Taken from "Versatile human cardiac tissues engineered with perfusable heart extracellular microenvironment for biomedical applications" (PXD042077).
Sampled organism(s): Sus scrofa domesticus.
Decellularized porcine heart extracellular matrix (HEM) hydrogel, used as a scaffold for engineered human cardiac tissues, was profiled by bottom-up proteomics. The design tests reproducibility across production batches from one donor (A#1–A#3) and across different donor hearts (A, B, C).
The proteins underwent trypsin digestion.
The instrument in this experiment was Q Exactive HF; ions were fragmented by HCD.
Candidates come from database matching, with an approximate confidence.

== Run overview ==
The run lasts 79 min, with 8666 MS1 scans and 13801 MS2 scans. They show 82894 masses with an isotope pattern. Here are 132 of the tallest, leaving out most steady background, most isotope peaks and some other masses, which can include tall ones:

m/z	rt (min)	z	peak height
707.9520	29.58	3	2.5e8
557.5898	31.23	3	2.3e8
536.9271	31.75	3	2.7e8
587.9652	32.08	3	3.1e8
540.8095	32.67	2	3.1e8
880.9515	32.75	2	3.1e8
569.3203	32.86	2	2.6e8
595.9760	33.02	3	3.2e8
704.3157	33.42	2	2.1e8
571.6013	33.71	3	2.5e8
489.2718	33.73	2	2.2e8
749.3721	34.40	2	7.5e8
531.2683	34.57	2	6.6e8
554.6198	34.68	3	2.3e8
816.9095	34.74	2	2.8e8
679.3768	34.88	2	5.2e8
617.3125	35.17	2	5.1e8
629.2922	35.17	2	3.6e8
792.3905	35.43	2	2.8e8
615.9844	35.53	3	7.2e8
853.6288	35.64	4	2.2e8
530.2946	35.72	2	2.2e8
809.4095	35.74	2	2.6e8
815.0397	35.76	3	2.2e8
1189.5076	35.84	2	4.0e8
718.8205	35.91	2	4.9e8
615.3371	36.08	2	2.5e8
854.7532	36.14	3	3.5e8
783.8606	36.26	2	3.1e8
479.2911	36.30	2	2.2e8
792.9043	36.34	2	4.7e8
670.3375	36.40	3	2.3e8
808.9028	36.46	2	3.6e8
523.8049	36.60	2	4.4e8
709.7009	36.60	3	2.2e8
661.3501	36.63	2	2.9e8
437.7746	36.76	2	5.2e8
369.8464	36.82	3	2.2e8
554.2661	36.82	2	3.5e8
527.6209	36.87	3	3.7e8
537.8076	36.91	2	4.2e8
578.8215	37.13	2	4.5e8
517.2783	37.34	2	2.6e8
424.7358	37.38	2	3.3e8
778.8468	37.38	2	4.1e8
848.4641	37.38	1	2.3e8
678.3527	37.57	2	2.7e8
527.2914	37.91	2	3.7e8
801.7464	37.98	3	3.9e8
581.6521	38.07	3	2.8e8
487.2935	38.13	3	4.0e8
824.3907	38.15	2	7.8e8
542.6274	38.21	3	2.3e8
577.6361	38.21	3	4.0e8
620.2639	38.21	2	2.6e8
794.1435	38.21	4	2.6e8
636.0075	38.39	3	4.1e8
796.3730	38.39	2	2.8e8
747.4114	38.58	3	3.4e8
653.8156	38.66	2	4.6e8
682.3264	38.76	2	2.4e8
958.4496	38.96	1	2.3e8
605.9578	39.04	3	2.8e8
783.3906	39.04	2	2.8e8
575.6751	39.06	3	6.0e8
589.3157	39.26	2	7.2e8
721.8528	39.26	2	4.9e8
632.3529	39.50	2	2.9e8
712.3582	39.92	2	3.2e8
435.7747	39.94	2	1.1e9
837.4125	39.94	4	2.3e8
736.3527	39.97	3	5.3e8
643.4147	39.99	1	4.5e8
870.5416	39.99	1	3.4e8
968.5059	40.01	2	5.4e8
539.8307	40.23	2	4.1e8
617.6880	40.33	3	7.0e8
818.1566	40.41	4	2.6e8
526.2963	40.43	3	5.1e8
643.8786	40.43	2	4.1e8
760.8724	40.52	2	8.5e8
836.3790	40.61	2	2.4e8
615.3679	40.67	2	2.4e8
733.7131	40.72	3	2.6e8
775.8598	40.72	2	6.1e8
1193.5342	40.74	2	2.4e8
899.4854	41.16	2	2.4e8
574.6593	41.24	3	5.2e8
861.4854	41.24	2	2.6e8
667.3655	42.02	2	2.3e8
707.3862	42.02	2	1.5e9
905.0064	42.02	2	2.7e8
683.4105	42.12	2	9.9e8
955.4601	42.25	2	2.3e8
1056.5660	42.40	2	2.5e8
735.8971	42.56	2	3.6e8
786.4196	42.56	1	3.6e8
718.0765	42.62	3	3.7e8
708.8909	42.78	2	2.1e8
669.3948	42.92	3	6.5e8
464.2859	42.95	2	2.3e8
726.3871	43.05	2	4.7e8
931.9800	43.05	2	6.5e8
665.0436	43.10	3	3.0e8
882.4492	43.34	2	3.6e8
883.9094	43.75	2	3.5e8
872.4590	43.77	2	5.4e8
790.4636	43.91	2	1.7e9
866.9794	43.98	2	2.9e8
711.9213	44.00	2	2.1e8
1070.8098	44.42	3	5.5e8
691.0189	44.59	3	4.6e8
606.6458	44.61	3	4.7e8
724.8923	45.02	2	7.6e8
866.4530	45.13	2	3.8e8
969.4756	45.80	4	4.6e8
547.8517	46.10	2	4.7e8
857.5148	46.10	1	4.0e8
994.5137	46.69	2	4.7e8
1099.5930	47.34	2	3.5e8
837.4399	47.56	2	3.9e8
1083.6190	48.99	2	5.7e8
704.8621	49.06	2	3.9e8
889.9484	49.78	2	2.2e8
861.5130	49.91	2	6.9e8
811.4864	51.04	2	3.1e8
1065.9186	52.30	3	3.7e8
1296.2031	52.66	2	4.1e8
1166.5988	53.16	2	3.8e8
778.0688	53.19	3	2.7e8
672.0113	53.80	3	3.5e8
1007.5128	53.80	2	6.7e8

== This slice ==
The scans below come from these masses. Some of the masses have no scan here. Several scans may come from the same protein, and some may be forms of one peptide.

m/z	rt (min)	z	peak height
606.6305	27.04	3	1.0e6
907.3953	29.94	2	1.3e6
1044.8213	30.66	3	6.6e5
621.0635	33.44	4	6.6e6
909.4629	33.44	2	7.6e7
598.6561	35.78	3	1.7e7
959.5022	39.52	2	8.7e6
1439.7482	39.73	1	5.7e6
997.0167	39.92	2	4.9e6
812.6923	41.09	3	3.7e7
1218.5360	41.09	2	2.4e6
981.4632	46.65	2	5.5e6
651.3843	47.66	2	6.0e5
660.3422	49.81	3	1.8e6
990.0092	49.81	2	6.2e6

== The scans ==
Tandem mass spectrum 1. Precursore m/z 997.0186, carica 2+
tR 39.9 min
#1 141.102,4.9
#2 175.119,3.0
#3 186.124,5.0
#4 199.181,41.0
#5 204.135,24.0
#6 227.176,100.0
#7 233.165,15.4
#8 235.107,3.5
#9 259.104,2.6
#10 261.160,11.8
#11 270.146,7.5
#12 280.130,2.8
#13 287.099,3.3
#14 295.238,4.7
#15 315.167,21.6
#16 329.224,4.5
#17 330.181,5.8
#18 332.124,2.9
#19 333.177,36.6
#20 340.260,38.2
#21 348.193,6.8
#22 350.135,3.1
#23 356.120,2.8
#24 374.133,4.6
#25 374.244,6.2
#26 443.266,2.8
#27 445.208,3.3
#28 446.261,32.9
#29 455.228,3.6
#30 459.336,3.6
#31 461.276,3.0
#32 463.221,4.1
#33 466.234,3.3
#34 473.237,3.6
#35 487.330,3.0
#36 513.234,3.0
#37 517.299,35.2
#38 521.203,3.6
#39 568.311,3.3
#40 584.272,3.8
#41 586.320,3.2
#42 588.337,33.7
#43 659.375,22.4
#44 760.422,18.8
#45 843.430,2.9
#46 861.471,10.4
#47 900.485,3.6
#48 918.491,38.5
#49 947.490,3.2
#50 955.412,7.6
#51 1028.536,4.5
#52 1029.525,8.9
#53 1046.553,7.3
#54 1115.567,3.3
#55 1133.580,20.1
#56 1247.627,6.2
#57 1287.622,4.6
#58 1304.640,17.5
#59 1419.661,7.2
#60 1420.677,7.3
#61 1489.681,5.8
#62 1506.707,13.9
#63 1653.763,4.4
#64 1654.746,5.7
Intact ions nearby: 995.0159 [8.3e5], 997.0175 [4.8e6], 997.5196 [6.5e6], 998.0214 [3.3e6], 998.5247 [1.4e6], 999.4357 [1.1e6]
Annotated peaks: 186.124 [y1-18], 199.181 [a2], 204.135 [y1], 227.176 [b2], 233.165 [internal LF-28], 235.107 [internal FS], 259.104 [internal GNS], 261.160 [internal LF], 287.099 [internal DGN], 315.167 [y2-18], 330.181 [internal LFS-18], 332.124 [internal FSD-18], 333.177 [y2], 340.260 [b3], 348.193 [internal LFS], 350.135 [internal FSD], 374.133 [internal SDGN], 374.244 [internal LLF], 446.261 [y3], 459.336 [a4], 461.276 [internal LLFS], 463.221 [internal LFSD], 487.330 [b4], 517.299 [y4], 588.337 [y5], 659.375 [y6], 760.422 [y7], 843.430 [b8-17], 861.471 [y8], 900.485 [y9-18], 918.491 [y9], 947.490 [b9], 1028.536 [y10-18], 1029.525 [y10-17], 1046.553 [y10], 1115.567 [y11-18], 1133.580 [y11], 1247.627 [y12], 1287.622 [y13-17], 1304.640 [y13], 1489.681 [y15-17], 1506.707 [y15], 1653.763 [y16]
ID: LLLFSDGNSQGTTAAAIEK(cam) [75%]

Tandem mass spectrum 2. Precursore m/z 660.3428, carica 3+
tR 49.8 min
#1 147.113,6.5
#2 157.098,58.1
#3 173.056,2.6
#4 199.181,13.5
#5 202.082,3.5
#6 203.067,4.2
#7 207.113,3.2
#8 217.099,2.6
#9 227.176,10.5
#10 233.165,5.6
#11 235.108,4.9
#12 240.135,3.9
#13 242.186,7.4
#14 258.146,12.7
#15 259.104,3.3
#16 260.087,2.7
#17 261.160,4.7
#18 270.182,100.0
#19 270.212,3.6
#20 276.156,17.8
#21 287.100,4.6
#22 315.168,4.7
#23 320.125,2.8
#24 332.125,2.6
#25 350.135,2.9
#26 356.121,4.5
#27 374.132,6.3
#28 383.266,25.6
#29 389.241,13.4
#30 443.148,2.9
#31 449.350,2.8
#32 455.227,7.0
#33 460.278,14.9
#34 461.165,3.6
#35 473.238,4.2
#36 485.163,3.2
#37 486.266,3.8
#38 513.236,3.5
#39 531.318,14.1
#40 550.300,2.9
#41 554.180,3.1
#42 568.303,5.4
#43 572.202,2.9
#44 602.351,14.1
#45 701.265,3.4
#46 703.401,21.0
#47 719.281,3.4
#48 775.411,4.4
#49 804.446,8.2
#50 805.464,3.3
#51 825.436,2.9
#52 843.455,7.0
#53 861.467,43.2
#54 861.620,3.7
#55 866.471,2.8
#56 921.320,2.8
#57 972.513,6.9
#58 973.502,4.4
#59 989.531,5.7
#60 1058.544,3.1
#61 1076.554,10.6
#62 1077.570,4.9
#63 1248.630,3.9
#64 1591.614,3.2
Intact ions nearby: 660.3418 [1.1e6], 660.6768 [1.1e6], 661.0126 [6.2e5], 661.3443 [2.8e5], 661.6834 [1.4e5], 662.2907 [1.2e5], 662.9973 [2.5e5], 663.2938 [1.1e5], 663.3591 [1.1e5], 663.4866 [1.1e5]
Annotated peaks: 147.113 [y1], 157.098 [b1], 173.056 [internal DG], 199.181 [internal LL-28], 202.082 [internal NS], 203.067 [internal SD], 207.113 [internal FS-28], 217.099 [internal FS-18], 227.176 [internal LL], 233.165 [internal LF-28], 235.108 [internal FS], 242.186 [a2], 258.146 [y2-18], 259.104 [internal GNS], 260.087 [internal SDG], 261.160 [internal LF], 270.182 [b2], 276.156 [y2], 287.100 [internal DGN], 315.168 [internal TAAA], 332.125 [internal FSD-18], 350.135 [internal FSD], 374.132 [internal SDGN], 383.266 [b3], 389.241 [y3], 460.278 [y4], 486.266 [y10-18^2+], 531.318 [y5], 602.351 [y6], 703.401 [y7], 804.446 [y8], 843.455 [y9-18], 861.467 [y9], 972.513 [y10-17], 989.531 [y10], 1058.544 [y11-18], 1076.554 [y11]
ID: (carb)-LLLFSDGNSQGTTAAAIEK [90%]

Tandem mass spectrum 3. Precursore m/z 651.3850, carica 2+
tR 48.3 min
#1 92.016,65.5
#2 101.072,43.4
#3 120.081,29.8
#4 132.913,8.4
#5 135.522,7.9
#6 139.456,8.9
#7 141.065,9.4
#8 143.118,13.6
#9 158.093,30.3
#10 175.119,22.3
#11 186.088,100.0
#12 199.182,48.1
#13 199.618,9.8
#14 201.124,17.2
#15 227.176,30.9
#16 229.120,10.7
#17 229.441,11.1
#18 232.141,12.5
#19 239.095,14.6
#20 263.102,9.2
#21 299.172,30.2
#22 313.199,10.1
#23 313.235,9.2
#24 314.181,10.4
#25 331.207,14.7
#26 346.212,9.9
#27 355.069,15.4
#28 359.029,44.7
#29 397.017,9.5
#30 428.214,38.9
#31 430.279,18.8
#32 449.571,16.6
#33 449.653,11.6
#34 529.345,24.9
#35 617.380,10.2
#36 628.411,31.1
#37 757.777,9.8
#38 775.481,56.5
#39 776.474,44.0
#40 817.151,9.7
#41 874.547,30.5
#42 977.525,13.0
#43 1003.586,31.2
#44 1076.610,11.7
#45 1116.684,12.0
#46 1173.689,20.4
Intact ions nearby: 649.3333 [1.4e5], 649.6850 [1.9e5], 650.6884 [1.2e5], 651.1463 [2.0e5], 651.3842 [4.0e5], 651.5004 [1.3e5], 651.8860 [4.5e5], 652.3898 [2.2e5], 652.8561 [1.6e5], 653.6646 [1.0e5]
Annotated peaks: 101.072 [a1], 120.081 [imm. F], 158.093 [a2], 175.119 [y1], 186.088 [b2], 201.124 [internal EV-28], 229.120 [internal EV], 232.141 [y2], 299.172 [b3], 313.199 [y3-18], 314.181 [y3-17], 331.207 [y3], 346.212 [internal VFV], 428.214 [b4], 430.279 [y4], 529.345 [y5], 628.411 [y6], 775.481 [y7], 874.547 [y8], 1003.586 [y9], 1116.684 [y10], 1173.689 [y11]
ID: (cam)-AGLEVFVVVVGR [90%]

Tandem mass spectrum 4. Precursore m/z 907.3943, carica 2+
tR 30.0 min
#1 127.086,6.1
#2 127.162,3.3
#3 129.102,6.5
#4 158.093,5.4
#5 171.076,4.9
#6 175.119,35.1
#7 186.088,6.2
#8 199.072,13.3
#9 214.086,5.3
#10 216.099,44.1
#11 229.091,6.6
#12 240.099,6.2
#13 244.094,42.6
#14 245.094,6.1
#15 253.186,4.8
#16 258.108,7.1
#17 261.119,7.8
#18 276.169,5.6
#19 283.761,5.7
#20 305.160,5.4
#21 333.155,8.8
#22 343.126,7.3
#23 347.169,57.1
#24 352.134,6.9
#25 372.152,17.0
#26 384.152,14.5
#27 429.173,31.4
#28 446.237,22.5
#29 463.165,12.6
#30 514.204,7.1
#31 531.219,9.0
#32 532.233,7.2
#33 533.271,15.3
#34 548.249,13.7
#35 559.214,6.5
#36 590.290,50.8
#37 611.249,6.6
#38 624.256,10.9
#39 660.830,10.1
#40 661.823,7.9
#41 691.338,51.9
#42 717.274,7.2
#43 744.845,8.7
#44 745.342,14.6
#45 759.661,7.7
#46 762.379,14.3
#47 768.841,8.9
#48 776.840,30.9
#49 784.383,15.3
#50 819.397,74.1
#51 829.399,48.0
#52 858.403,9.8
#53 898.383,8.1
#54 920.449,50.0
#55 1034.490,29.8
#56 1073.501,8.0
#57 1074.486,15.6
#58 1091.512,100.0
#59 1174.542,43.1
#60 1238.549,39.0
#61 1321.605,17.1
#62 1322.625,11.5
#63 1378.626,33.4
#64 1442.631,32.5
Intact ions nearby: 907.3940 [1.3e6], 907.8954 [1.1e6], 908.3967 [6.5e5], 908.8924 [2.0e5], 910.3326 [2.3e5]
Annotated peaks: 158.093 [y1-17], 175.119 [y1], 186.088 [internal QG], 216.099 [a2], 240.099 [internal EQ-18], 244.094 [b2], 258.108 [internal EQ], 333.155 [internal QGF], 347.169 [y3], 352.134 [internal GFM(ox)], 372.152 [b3], 429.173 [b4], 446.237 [y4], 533.271 [y5], 559.214 [b5-17], 590.290 [y6], 691.338 [y7], 745.342 [y8-17], 762.379 [y8], 776.840 [y16-18^2+], 819.397 [y9], 898.383 [p-18^2+], 920.449 [y10], 1034.490 [y11], 1073.501 [y12-18], 1074.486 [y12-17], 1091.512 [y12], 1174.542 [y13-64], 1238.549 [y13], 1442.631 [y15]
ID: (cam)-GEQGFM(ox)GNTGATGSVGDR [65%]; GE(cam)QGFM(ox)GNTGATGSVGDR [5%]
Localization is not certain.

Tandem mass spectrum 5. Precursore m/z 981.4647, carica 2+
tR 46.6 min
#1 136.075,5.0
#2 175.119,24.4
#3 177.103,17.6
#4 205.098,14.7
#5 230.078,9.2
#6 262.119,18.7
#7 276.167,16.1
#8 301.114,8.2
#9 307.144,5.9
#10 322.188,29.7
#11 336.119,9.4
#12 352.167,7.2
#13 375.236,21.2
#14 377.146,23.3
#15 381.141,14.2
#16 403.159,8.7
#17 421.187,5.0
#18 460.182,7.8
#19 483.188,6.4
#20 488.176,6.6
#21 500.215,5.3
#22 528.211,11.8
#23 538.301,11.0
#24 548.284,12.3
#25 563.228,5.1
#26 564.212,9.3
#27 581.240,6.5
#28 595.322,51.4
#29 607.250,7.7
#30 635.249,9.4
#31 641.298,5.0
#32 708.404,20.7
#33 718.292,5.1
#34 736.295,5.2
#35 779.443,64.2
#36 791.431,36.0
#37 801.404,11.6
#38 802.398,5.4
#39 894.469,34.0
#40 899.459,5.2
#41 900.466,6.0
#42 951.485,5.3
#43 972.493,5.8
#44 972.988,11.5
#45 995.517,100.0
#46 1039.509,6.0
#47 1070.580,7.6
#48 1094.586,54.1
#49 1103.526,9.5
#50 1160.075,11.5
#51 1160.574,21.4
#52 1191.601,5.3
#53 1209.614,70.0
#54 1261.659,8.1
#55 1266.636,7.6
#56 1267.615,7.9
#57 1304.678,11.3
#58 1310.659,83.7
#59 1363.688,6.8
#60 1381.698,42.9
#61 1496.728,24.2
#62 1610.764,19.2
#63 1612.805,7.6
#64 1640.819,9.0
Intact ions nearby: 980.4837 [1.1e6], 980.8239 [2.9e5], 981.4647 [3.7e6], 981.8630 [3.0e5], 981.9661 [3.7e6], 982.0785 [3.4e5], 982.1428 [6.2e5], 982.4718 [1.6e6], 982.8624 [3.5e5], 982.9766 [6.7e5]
Annotated peaks: 136.075 [imm. Y], 175.119 [y1], 177.103 [a2], 205.098 [b2], 230.078 [internal ND], 262.119 [internal FN], 276.167 [y2], 301.114 [internal NDA], 352.167 [b3], 375.236 [y3], 377.146 [internal FND], 538.301 [y4], 563.228 [b5-18], 564.212 [b5-17], 581.240 [b5], 595.322 [y5], 635.249 [b6-17], 708.404 [y6], 736.295 [b7-17], 779.443 [y7], 894.469 [y8], 995.517 [y9], 1094.586 [y10], 1191.601 [y11-18], 1209.614 [y11], 1310.659 [y12], 1363.688 [y13-18], 1381.698 [y13], 1496.728 [y14], 1610.764 [y15]
ID: GFFNDATDVTDALGYVTR [99%]

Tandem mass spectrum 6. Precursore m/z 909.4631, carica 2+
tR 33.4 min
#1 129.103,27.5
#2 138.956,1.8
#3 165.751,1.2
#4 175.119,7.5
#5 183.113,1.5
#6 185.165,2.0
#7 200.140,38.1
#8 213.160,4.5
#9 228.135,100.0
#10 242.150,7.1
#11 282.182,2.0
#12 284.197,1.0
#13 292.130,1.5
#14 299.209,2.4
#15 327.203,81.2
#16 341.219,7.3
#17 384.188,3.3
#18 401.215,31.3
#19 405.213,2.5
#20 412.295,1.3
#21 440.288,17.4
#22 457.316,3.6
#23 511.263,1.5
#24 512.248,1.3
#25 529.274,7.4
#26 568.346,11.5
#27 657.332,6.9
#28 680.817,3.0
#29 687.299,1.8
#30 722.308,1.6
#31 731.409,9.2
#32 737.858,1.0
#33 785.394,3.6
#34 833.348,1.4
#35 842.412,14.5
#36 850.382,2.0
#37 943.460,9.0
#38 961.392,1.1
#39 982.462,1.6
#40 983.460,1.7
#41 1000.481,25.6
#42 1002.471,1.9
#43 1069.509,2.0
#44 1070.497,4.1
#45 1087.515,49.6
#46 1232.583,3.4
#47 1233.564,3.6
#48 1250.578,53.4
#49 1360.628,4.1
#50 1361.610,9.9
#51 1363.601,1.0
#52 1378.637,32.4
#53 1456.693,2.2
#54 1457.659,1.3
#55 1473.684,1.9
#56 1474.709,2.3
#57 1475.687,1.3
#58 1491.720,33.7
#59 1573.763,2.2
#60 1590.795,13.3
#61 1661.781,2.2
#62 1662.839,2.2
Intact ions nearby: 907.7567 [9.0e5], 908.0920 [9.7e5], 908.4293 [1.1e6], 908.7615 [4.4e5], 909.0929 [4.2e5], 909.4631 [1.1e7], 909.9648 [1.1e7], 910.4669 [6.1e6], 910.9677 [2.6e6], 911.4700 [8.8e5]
Annotated peaks: 129.103 [a1], 175.119 [y1], 185.165 [internal VL-28], 200.140 [a2], 213.160 [internal VL], 228.135 [b2], 242.150 [internal LQ], 284.197 [internal AVL], 292.130 [internal QY], 299.209 [a3], 327.203 [b3], 341.219 [internal VLQ], 384.188 [y3-17], 401.215 [y3], 405.213 [internal LQY], 412.295 [a4], 440.288 [b4], 511.263 [y4-18], 512.248 [y4-17], 529.274 [y4], 568.346 [b5], 657.332 [y5], 680.817 [y12-18^2+], 731.409 [b6], 785.394 [y6], 842.412 [y7], 943.460 [y8], 982.462 [y9-18], 983.460 [y9-17], 1000.481 [y9], 1069.509 [y10-18], 1070.497 [y10-17], 1087.515 [y10], 1250.578 [y11], 1360.628 [y12-18], 1361.610 [y12-17], 1378.637 [y12], 1491.720 [y13], 1573.763 [y14-17], 1590.795 [y14]
ID: (cam)-VAVLQYSGTGQQQPER [70%]

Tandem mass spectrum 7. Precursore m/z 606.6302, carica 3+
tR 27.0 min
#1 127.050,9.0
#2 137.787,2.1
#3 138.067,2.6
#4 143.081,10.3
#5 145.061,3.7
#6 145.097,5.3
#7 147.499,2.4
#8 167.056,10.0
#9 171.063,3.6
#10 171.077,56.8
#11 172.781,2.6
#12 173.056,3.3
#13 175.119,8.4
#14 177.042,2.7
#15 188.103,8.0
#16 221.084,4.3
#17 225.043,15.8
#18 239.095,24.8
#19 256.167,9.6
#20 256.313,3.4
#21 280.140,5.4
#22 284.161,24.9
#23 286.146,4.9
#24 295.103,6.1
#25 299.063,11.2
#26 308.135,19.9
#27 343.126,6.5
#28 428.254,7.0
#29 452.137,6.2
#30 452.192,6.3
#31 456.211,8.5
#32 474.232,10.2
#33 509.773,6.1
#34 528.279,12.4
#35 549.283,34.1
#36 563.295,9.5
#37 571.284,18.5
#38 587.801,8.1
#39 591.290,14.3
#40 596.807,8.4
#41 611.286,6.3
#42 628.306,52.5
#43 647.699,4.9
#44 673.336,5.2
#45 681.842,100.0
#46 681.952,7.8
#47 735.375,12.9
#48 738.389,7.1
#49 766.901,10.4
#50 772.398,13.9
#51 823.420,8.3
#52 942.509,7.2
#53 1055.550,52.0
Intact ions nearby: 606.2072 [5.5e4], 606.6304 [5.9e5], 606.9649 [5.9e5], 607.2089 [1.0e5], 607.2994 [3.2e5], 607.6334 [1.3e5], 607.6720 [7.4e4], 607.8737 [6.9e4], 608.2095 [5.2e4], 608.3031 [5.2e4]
Annotated peaks: 145.061 [a2], 173.056 [b2], 175.119 [y1], 284.161 [internal P(ox)GL], 286.146 [y2-18], 308.135 [internal P(ox)GH], 343.126 [b4], 456.211 [b5], 474.232 [y4], 528.279 [y10^2+], 549.283 [y16^3+], 587.801 [b12^2+], 591.290 [internal P(ox)GLP(ox)GH], 596.807 [y11^2+], 673.336 [y13-17^2+], 681.842 [y13^2+], 738.389 [y14^2+], 766.901 [y15^2+], 772.398 [y7], 823.420 [y16^2+], 942.509 [y9], 1055.550 [y10]
ID: GDP(ox)GLP(ox)GHP(ox)GLKGP(ox)P(ox)GER [75%]

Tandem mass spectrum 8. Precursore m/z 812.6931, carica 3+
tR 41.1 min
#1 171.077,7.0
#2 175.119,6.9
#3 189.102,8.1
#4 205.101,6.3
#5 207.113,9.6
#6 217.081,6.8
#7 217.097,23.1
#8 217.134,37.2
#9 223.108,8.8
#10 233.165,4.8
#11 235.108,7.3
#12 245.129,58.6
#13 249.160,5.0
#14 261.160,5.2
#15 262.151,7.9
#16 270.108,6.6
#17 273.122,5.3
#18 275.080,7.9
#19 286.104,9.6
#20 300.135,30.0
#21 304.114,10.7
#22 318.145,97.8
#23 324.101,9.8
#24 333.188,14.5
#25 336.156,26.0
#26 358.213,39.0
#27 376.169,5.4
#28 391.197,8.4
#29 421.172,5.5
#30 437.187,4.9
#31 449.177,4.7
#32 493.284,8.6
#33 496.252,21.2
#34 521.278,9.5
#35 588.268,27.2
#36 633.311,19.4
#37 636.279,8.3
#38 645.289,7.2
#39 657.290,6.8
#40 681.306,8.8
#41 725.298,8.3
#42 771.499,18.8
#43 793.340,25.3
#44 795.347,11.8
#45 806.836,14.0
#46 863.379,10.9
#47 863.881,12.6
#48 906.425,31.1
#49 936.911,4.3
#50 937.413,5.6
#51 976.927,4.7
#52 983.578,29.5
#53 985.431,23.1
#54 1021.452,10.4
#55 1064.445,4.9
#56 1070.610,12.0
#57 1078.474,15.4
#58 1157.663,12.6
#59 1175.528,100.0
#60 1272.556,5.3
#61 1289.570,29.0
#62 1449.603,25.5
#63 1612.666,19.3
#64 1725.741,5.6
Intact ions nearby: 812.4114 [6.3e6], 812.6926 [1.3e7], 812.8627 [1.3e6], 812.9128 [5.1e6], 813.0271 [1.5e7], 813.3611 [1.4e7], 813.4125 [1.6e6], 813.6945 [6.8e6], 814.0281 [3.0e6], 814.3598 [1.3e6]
Annotated peaks: 175.119 [y1], 207.113 [a2], 217.097 [b2-18], 217.134 [internal PF-28], 233.165 [internal FL-28], 235.108 [b2], 245.129 [internal PF], 261.160 [internal FL], 262.151 [y2], 270.108 [internal PGD], 275.080 [internal C(cam)N], 318.145 [b3-18], 324.101 [internal YC(cam)], 333.188 [y3], 336.156 [b3], 358.213 [internal PFL], 376.169 [internal MPF], 437.187 [internal LYC(cam)], 496.252 [y4], 521.278 [internal PFLY], 588.268 [y10^2+], 633.311 [y5], 636.279 [y11-18^2+], 645.289 [y11^2+], 681.306 [internal PFLYC(cam)], 725.298 [y12^2+], 793.340 [y6], 795.347 [internal PFLYC(cam)N], 806.836 [y13^2+], 863.379 [y14^2+], 863.881 [y14^2+ isotope], 906.425 [y7], 936.911 [y15^2+], 937.413 [y15^2+ isotope], 976.927 [y16-17^2+], 985.431 [y16^2+], 1021.452 [y8], 1078.474 [y9], 1175.528 [y10], 1289.570 [y11], 1449.603 [y12], 1612.666 [y13], 1725.741 [y14]
ID: FSTMPFLYC(cam)NPGDIC(cam)HYASR [99%]

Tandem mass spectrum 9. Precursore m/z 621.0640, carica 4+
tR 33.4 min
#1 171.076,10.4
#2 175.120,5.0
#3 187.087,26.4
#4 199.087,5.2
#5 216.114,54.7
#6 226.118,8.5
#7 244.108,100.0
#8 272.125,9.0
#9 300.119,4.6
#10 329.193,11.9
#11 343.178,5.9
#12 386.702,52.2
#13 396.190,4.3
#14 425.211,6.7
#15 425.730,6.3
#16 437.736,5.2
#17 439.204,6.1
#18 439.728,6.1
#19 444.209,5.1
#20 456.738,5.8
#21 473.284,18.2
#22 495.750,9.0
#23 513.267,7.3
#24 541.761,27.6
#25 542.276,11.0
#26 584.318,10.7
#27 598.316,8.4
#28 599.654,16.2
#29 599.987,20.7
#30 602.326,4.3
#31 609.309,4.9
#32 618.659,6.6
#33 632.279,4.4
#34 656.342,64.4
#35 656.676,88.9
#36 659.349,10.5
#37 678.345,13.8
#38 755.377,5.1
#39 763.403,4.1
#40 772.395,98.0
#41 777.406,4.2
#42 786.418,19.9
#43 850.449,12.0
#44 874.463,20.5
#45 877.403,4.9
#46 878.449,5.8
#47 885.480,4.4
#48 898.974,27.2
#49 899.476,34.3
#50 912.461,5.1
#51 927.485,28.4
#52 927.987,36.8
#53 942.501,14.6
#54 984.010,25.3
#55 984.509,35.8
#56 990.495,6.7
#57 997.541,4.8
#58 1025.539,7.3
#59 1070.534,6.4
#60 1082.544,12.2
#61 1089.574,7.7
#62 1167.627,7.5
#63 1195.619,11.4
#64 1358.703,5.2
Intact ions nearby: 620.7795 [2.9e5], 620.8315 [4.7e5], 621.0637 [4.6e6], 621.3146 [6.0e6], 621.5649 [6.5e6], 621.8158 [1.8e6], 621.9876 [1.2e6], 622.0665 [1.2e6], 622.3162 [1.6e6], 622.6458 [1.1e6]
Annotated peaks: 171.076 [internal P(ox)G], 175.120 [y1], 216.114 [a2], 226.118 [internal PQ], 244.108 [b2], 272.125 [internal VGD], 300.119 [internal P(ox)GE], 343.178 [b3], 386.702 [y7^2+], 396.190 [internal P(ox)GPQ], 473.284 [y4], 584.318 [y5-18], 599.654 [y17^3+], 599.987 [y17^3+ isotope], 602.326 [y5], 609.309 [internal P(ox)GPQGR], 618.659 [y18^3+], 656.342 [y19^3+], 656.676 [y19^3+ isotope], 659.349 [y6], 772.395 [y7], 786.418 [y15^2+], 850.449 [y16^2+], 885.480 [y8], 898.974 [y17^2+], 899.476 [y17^2+ isotope], 927.485 [y18^2+], 927.987 [y18^2+ isotope], 942.501 [y9], 984.010 [y19^2+], 984.509 [y19^2+ isotope], 1089.574 [y10], 1358.703 [y13]
ID: GWVGDP(ox)GPQGRP(ox)GVFGLP(ox)GEKGP(ox)R [75%]

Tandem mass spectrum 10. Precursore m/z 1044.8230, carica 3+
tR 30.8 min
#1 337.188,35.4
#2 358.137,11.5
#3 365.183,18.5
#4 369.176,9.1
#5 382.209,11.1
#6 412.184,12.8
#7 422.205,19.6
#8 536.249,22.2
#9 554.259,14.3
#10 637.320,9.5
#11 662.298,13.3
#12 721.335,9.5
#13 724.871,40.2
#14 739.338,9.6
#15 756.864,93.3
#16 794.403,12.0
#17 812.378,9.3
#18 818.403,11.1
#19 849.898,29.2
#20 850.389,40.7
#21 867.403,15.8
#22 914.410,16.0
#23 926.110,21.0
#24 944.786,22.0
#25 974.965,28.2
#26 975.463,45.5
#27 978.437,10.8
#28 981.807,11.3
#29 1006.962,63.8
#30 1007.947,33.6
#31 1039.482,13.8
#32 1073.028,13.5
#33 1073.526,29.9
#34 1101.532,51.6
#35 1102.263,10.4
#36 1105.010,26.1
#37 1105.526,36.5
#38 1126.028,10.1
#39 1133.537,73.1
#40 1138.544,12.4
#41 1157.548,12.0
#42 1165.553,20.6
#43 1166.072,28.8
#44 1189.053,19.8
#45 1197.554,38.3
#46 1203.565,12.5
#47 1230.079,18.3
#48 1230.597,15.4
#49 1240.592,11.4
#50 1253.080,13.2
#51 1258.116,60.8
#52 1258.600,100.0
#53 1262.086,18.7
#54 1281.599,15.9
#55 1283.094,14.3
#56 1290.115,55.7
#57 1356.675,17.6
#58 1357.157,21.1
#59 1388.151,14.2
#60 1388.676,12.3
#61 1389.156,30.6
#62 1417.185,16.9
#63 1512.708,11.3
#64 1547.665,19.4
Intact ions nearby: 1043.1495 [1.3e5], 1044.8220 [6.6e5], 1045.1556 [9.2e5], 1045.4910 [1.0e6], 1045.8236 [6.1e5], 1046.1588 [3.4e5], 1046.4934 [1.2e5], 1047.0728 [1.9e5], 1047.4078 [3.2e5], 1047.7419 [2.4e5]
Annotated peaks: 358.137 [b4], 382.209 [internal QGPV], 412.184 [internal PGSP(ox)G], 536.249 [b6-18], 554.259 [b6], 662.298 [y6], 721.335 [b8-18], 724.871 [y15-64^2+], 739.338 [b8], 756.864 [y15^2+], 812.378 [y16-18^2+], 849.898 [y17^2+], 867.403 [b9], 914.410 [y18^2+], 944.786 [y29^3+], 974.965 [y20-64^2+], 975.463 [y20-64^2+ isotope], 978.437 [y19^2+], 1006.962 [y20^2+], 1073.028 [y22-64^2+], 1073.526 [y22-64^2+ isotope], 1101.532 [y23-64^2+], 1105.010 [y22^2+], 1133.537 [y23^2+], 1189.053 [y24-17^2+], 1197.554 [y24^2+], 1253.080 [y25-17^2+], 1281.599 [y26-17^2+], 1290.115 [y26^2+], 1388.151 [y28^2+], 1512.708 [y15]
ID: GDQGPVGQQGPVGQEGEP(ox)GRPGSP(ox)GLP(ox)GM(ox)P(ox)GR [10%]; GDQGPVGQQGPVGQEGEPGRP(ox)GSP(ox)GLP(ox)GM(ox)P(ox)GR [10%]; GDQGPVGQQGPVGQEGEP(ox)GRP(ox)GSPGLP(ox)GM(ox)P(ox)GR [10%]
Localization is not certain.

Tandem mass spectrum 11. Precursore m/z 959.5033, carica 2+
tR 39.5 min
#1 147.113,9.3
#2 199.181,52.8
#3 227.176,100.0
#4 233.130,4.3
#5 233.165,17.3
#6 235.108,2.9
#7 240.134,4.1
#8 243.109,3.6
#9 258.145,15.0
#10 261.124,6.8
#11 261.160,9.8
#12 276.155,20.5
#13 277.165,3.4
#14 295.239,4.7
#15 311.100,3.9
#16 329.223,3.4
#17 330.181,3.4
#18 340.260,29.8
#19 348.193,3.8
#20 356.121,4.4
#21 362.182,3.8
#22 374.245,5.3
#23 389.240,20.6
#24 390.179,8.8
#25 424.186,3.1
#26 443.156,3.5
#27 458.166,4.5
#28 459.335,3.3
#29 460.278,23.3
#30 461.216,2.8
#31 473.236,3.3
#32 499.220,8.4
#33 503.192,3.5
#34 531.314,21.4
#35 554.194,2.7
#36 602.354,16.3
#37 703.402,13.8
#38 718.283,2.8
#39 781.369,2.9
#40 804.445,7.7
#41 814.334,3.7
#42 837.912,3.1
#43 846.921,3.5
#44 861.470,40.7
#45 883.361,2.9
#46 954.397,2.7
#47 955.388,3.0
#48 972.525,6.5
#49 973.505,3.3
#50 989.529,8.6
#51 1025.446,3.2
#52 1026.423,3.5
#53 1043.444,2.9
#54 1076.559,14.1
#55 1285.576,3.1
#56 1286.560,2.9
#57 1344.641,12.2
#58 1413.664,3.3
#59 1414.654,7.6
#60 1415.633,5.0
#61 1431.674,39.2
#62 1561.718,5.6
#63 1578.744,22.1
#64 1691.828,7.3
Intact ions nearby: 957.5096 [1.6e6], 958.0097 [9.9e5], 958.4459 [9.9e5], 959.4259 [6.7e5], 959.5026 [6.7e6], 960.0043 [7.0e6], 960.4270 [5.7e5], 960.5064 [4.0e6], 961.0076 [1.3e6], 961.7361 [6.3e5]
Relative to scan 2, this peptide measures about 61.01 Da lighter. Shared peaks include scan 2's y4, y5, y6, y7, y8, y9, y10 and y11.
Annotated peaks: 147.113 [y1], 199.181 [a2], 227.176 [b2], 233.165 [internal LF-28], 235.108 [internal FS], 258.145 [y2-18], 261.160 [internal LF], 276.155 [y2], 330.181 [internal LFS-18], 340.260 [b3], 348.193 [internal LFS], 356.121 [internal SD(-h2o)GN], 374.245 [internal LLF], 389.240 [y3], 460.278 [y4], 531.314 [y5], 602.354 [y6], 703.402 [y7], 804.445 [y8], 837.912 [y17-17^2+], 861.470 [y9], 989.529 [y10], 1076.559 [y11], 1344.641 [y14], 1413.664 [y15-18], 1414.654 [y15-17], 1431.674 [y15], 1561.718 [y16-17], 1578.744 [y16], 1691.828 [y17]
ID: LLLFSD(-h2o)GNSQGTTAAAIEK [85%]

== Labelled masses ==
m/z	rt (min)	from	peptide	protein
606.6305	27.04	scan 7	GDP(ox)GLP(ox)GHP(ox)GLKGP(ox)P(ox)GER (uncertain)	COL4A2, if the peptide is right
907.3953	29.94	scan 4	(cam)-GEQGFM(ox)GNTGATGSVGDR (uncertain)	COL4A2, if the peptide is right
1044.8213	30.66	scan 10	GDQGPVGQQGPVGQEGEP(ox)GRPGSP(ox)GLP(ox)GM(ox)P(ox)GR (only a guess)	COL4A2, if the peptide is right
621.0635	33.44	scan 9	GWVGDP(ox)GPQGRP(ox)GVFGLP(ox)GEKGP(ox)R (uncertain)	COL4A2, if the peptide is right
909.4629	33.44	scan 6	(cam)-VAVLQYSGTGQQQPER (uncertain)	Collagen alpha-1(VI) chain (A0A480QX91), if the peptide is right
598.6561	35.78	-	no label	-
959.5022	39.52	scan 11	LLLFSD(-h2o)GNSQGTTAAAIEK	Collagen alpha-1(VI) chain (A0A480QX91)
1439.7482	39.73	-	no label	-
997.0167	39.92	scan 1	LLLFSDGNSQGTTAAAIEK(cam) (uncertain)	Collagen alpha-1(VI) chain (A0A480QX91), if the peptide is right
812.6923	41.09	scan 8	FSTMPFLYC(cam)NPGDIC(cam)HYASR	COL4A2
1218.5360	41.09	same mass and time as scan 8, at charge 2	FSTMPFLYC(cam)NPGDIC(cam)HYASR	COL4A2
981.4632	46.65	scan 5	GFFNDATDVTDALGYVTR	Collagen alpha-1(VI) chain (A0A480QX91)
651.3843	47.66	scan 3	(cam)-AGLEVFVVVVGR	Collagen alpha-1(VI) chain (A0A480QX91)
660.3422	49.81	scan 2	(carb)-LLLFSDGNSQGTTAAAIEK	Collagen alpha-1(VI) chain (A0A480QX91)
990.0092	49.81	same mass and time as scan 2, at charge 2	(carb)-LLLFSDGNSQGTTAAAIEK	Collagen alpha-1(VI) chain (A0A480QX91)

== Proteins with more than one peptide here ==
- Scans 2, 3, 5 and 11: 3 peptides of Collagen alpha-1(VI) chain (A0A480QX91). These scans cover residues 1029-1046, 1060-1078 and 1086-1097 of its 1149 residues. Scans 1 and 6 may belong here too.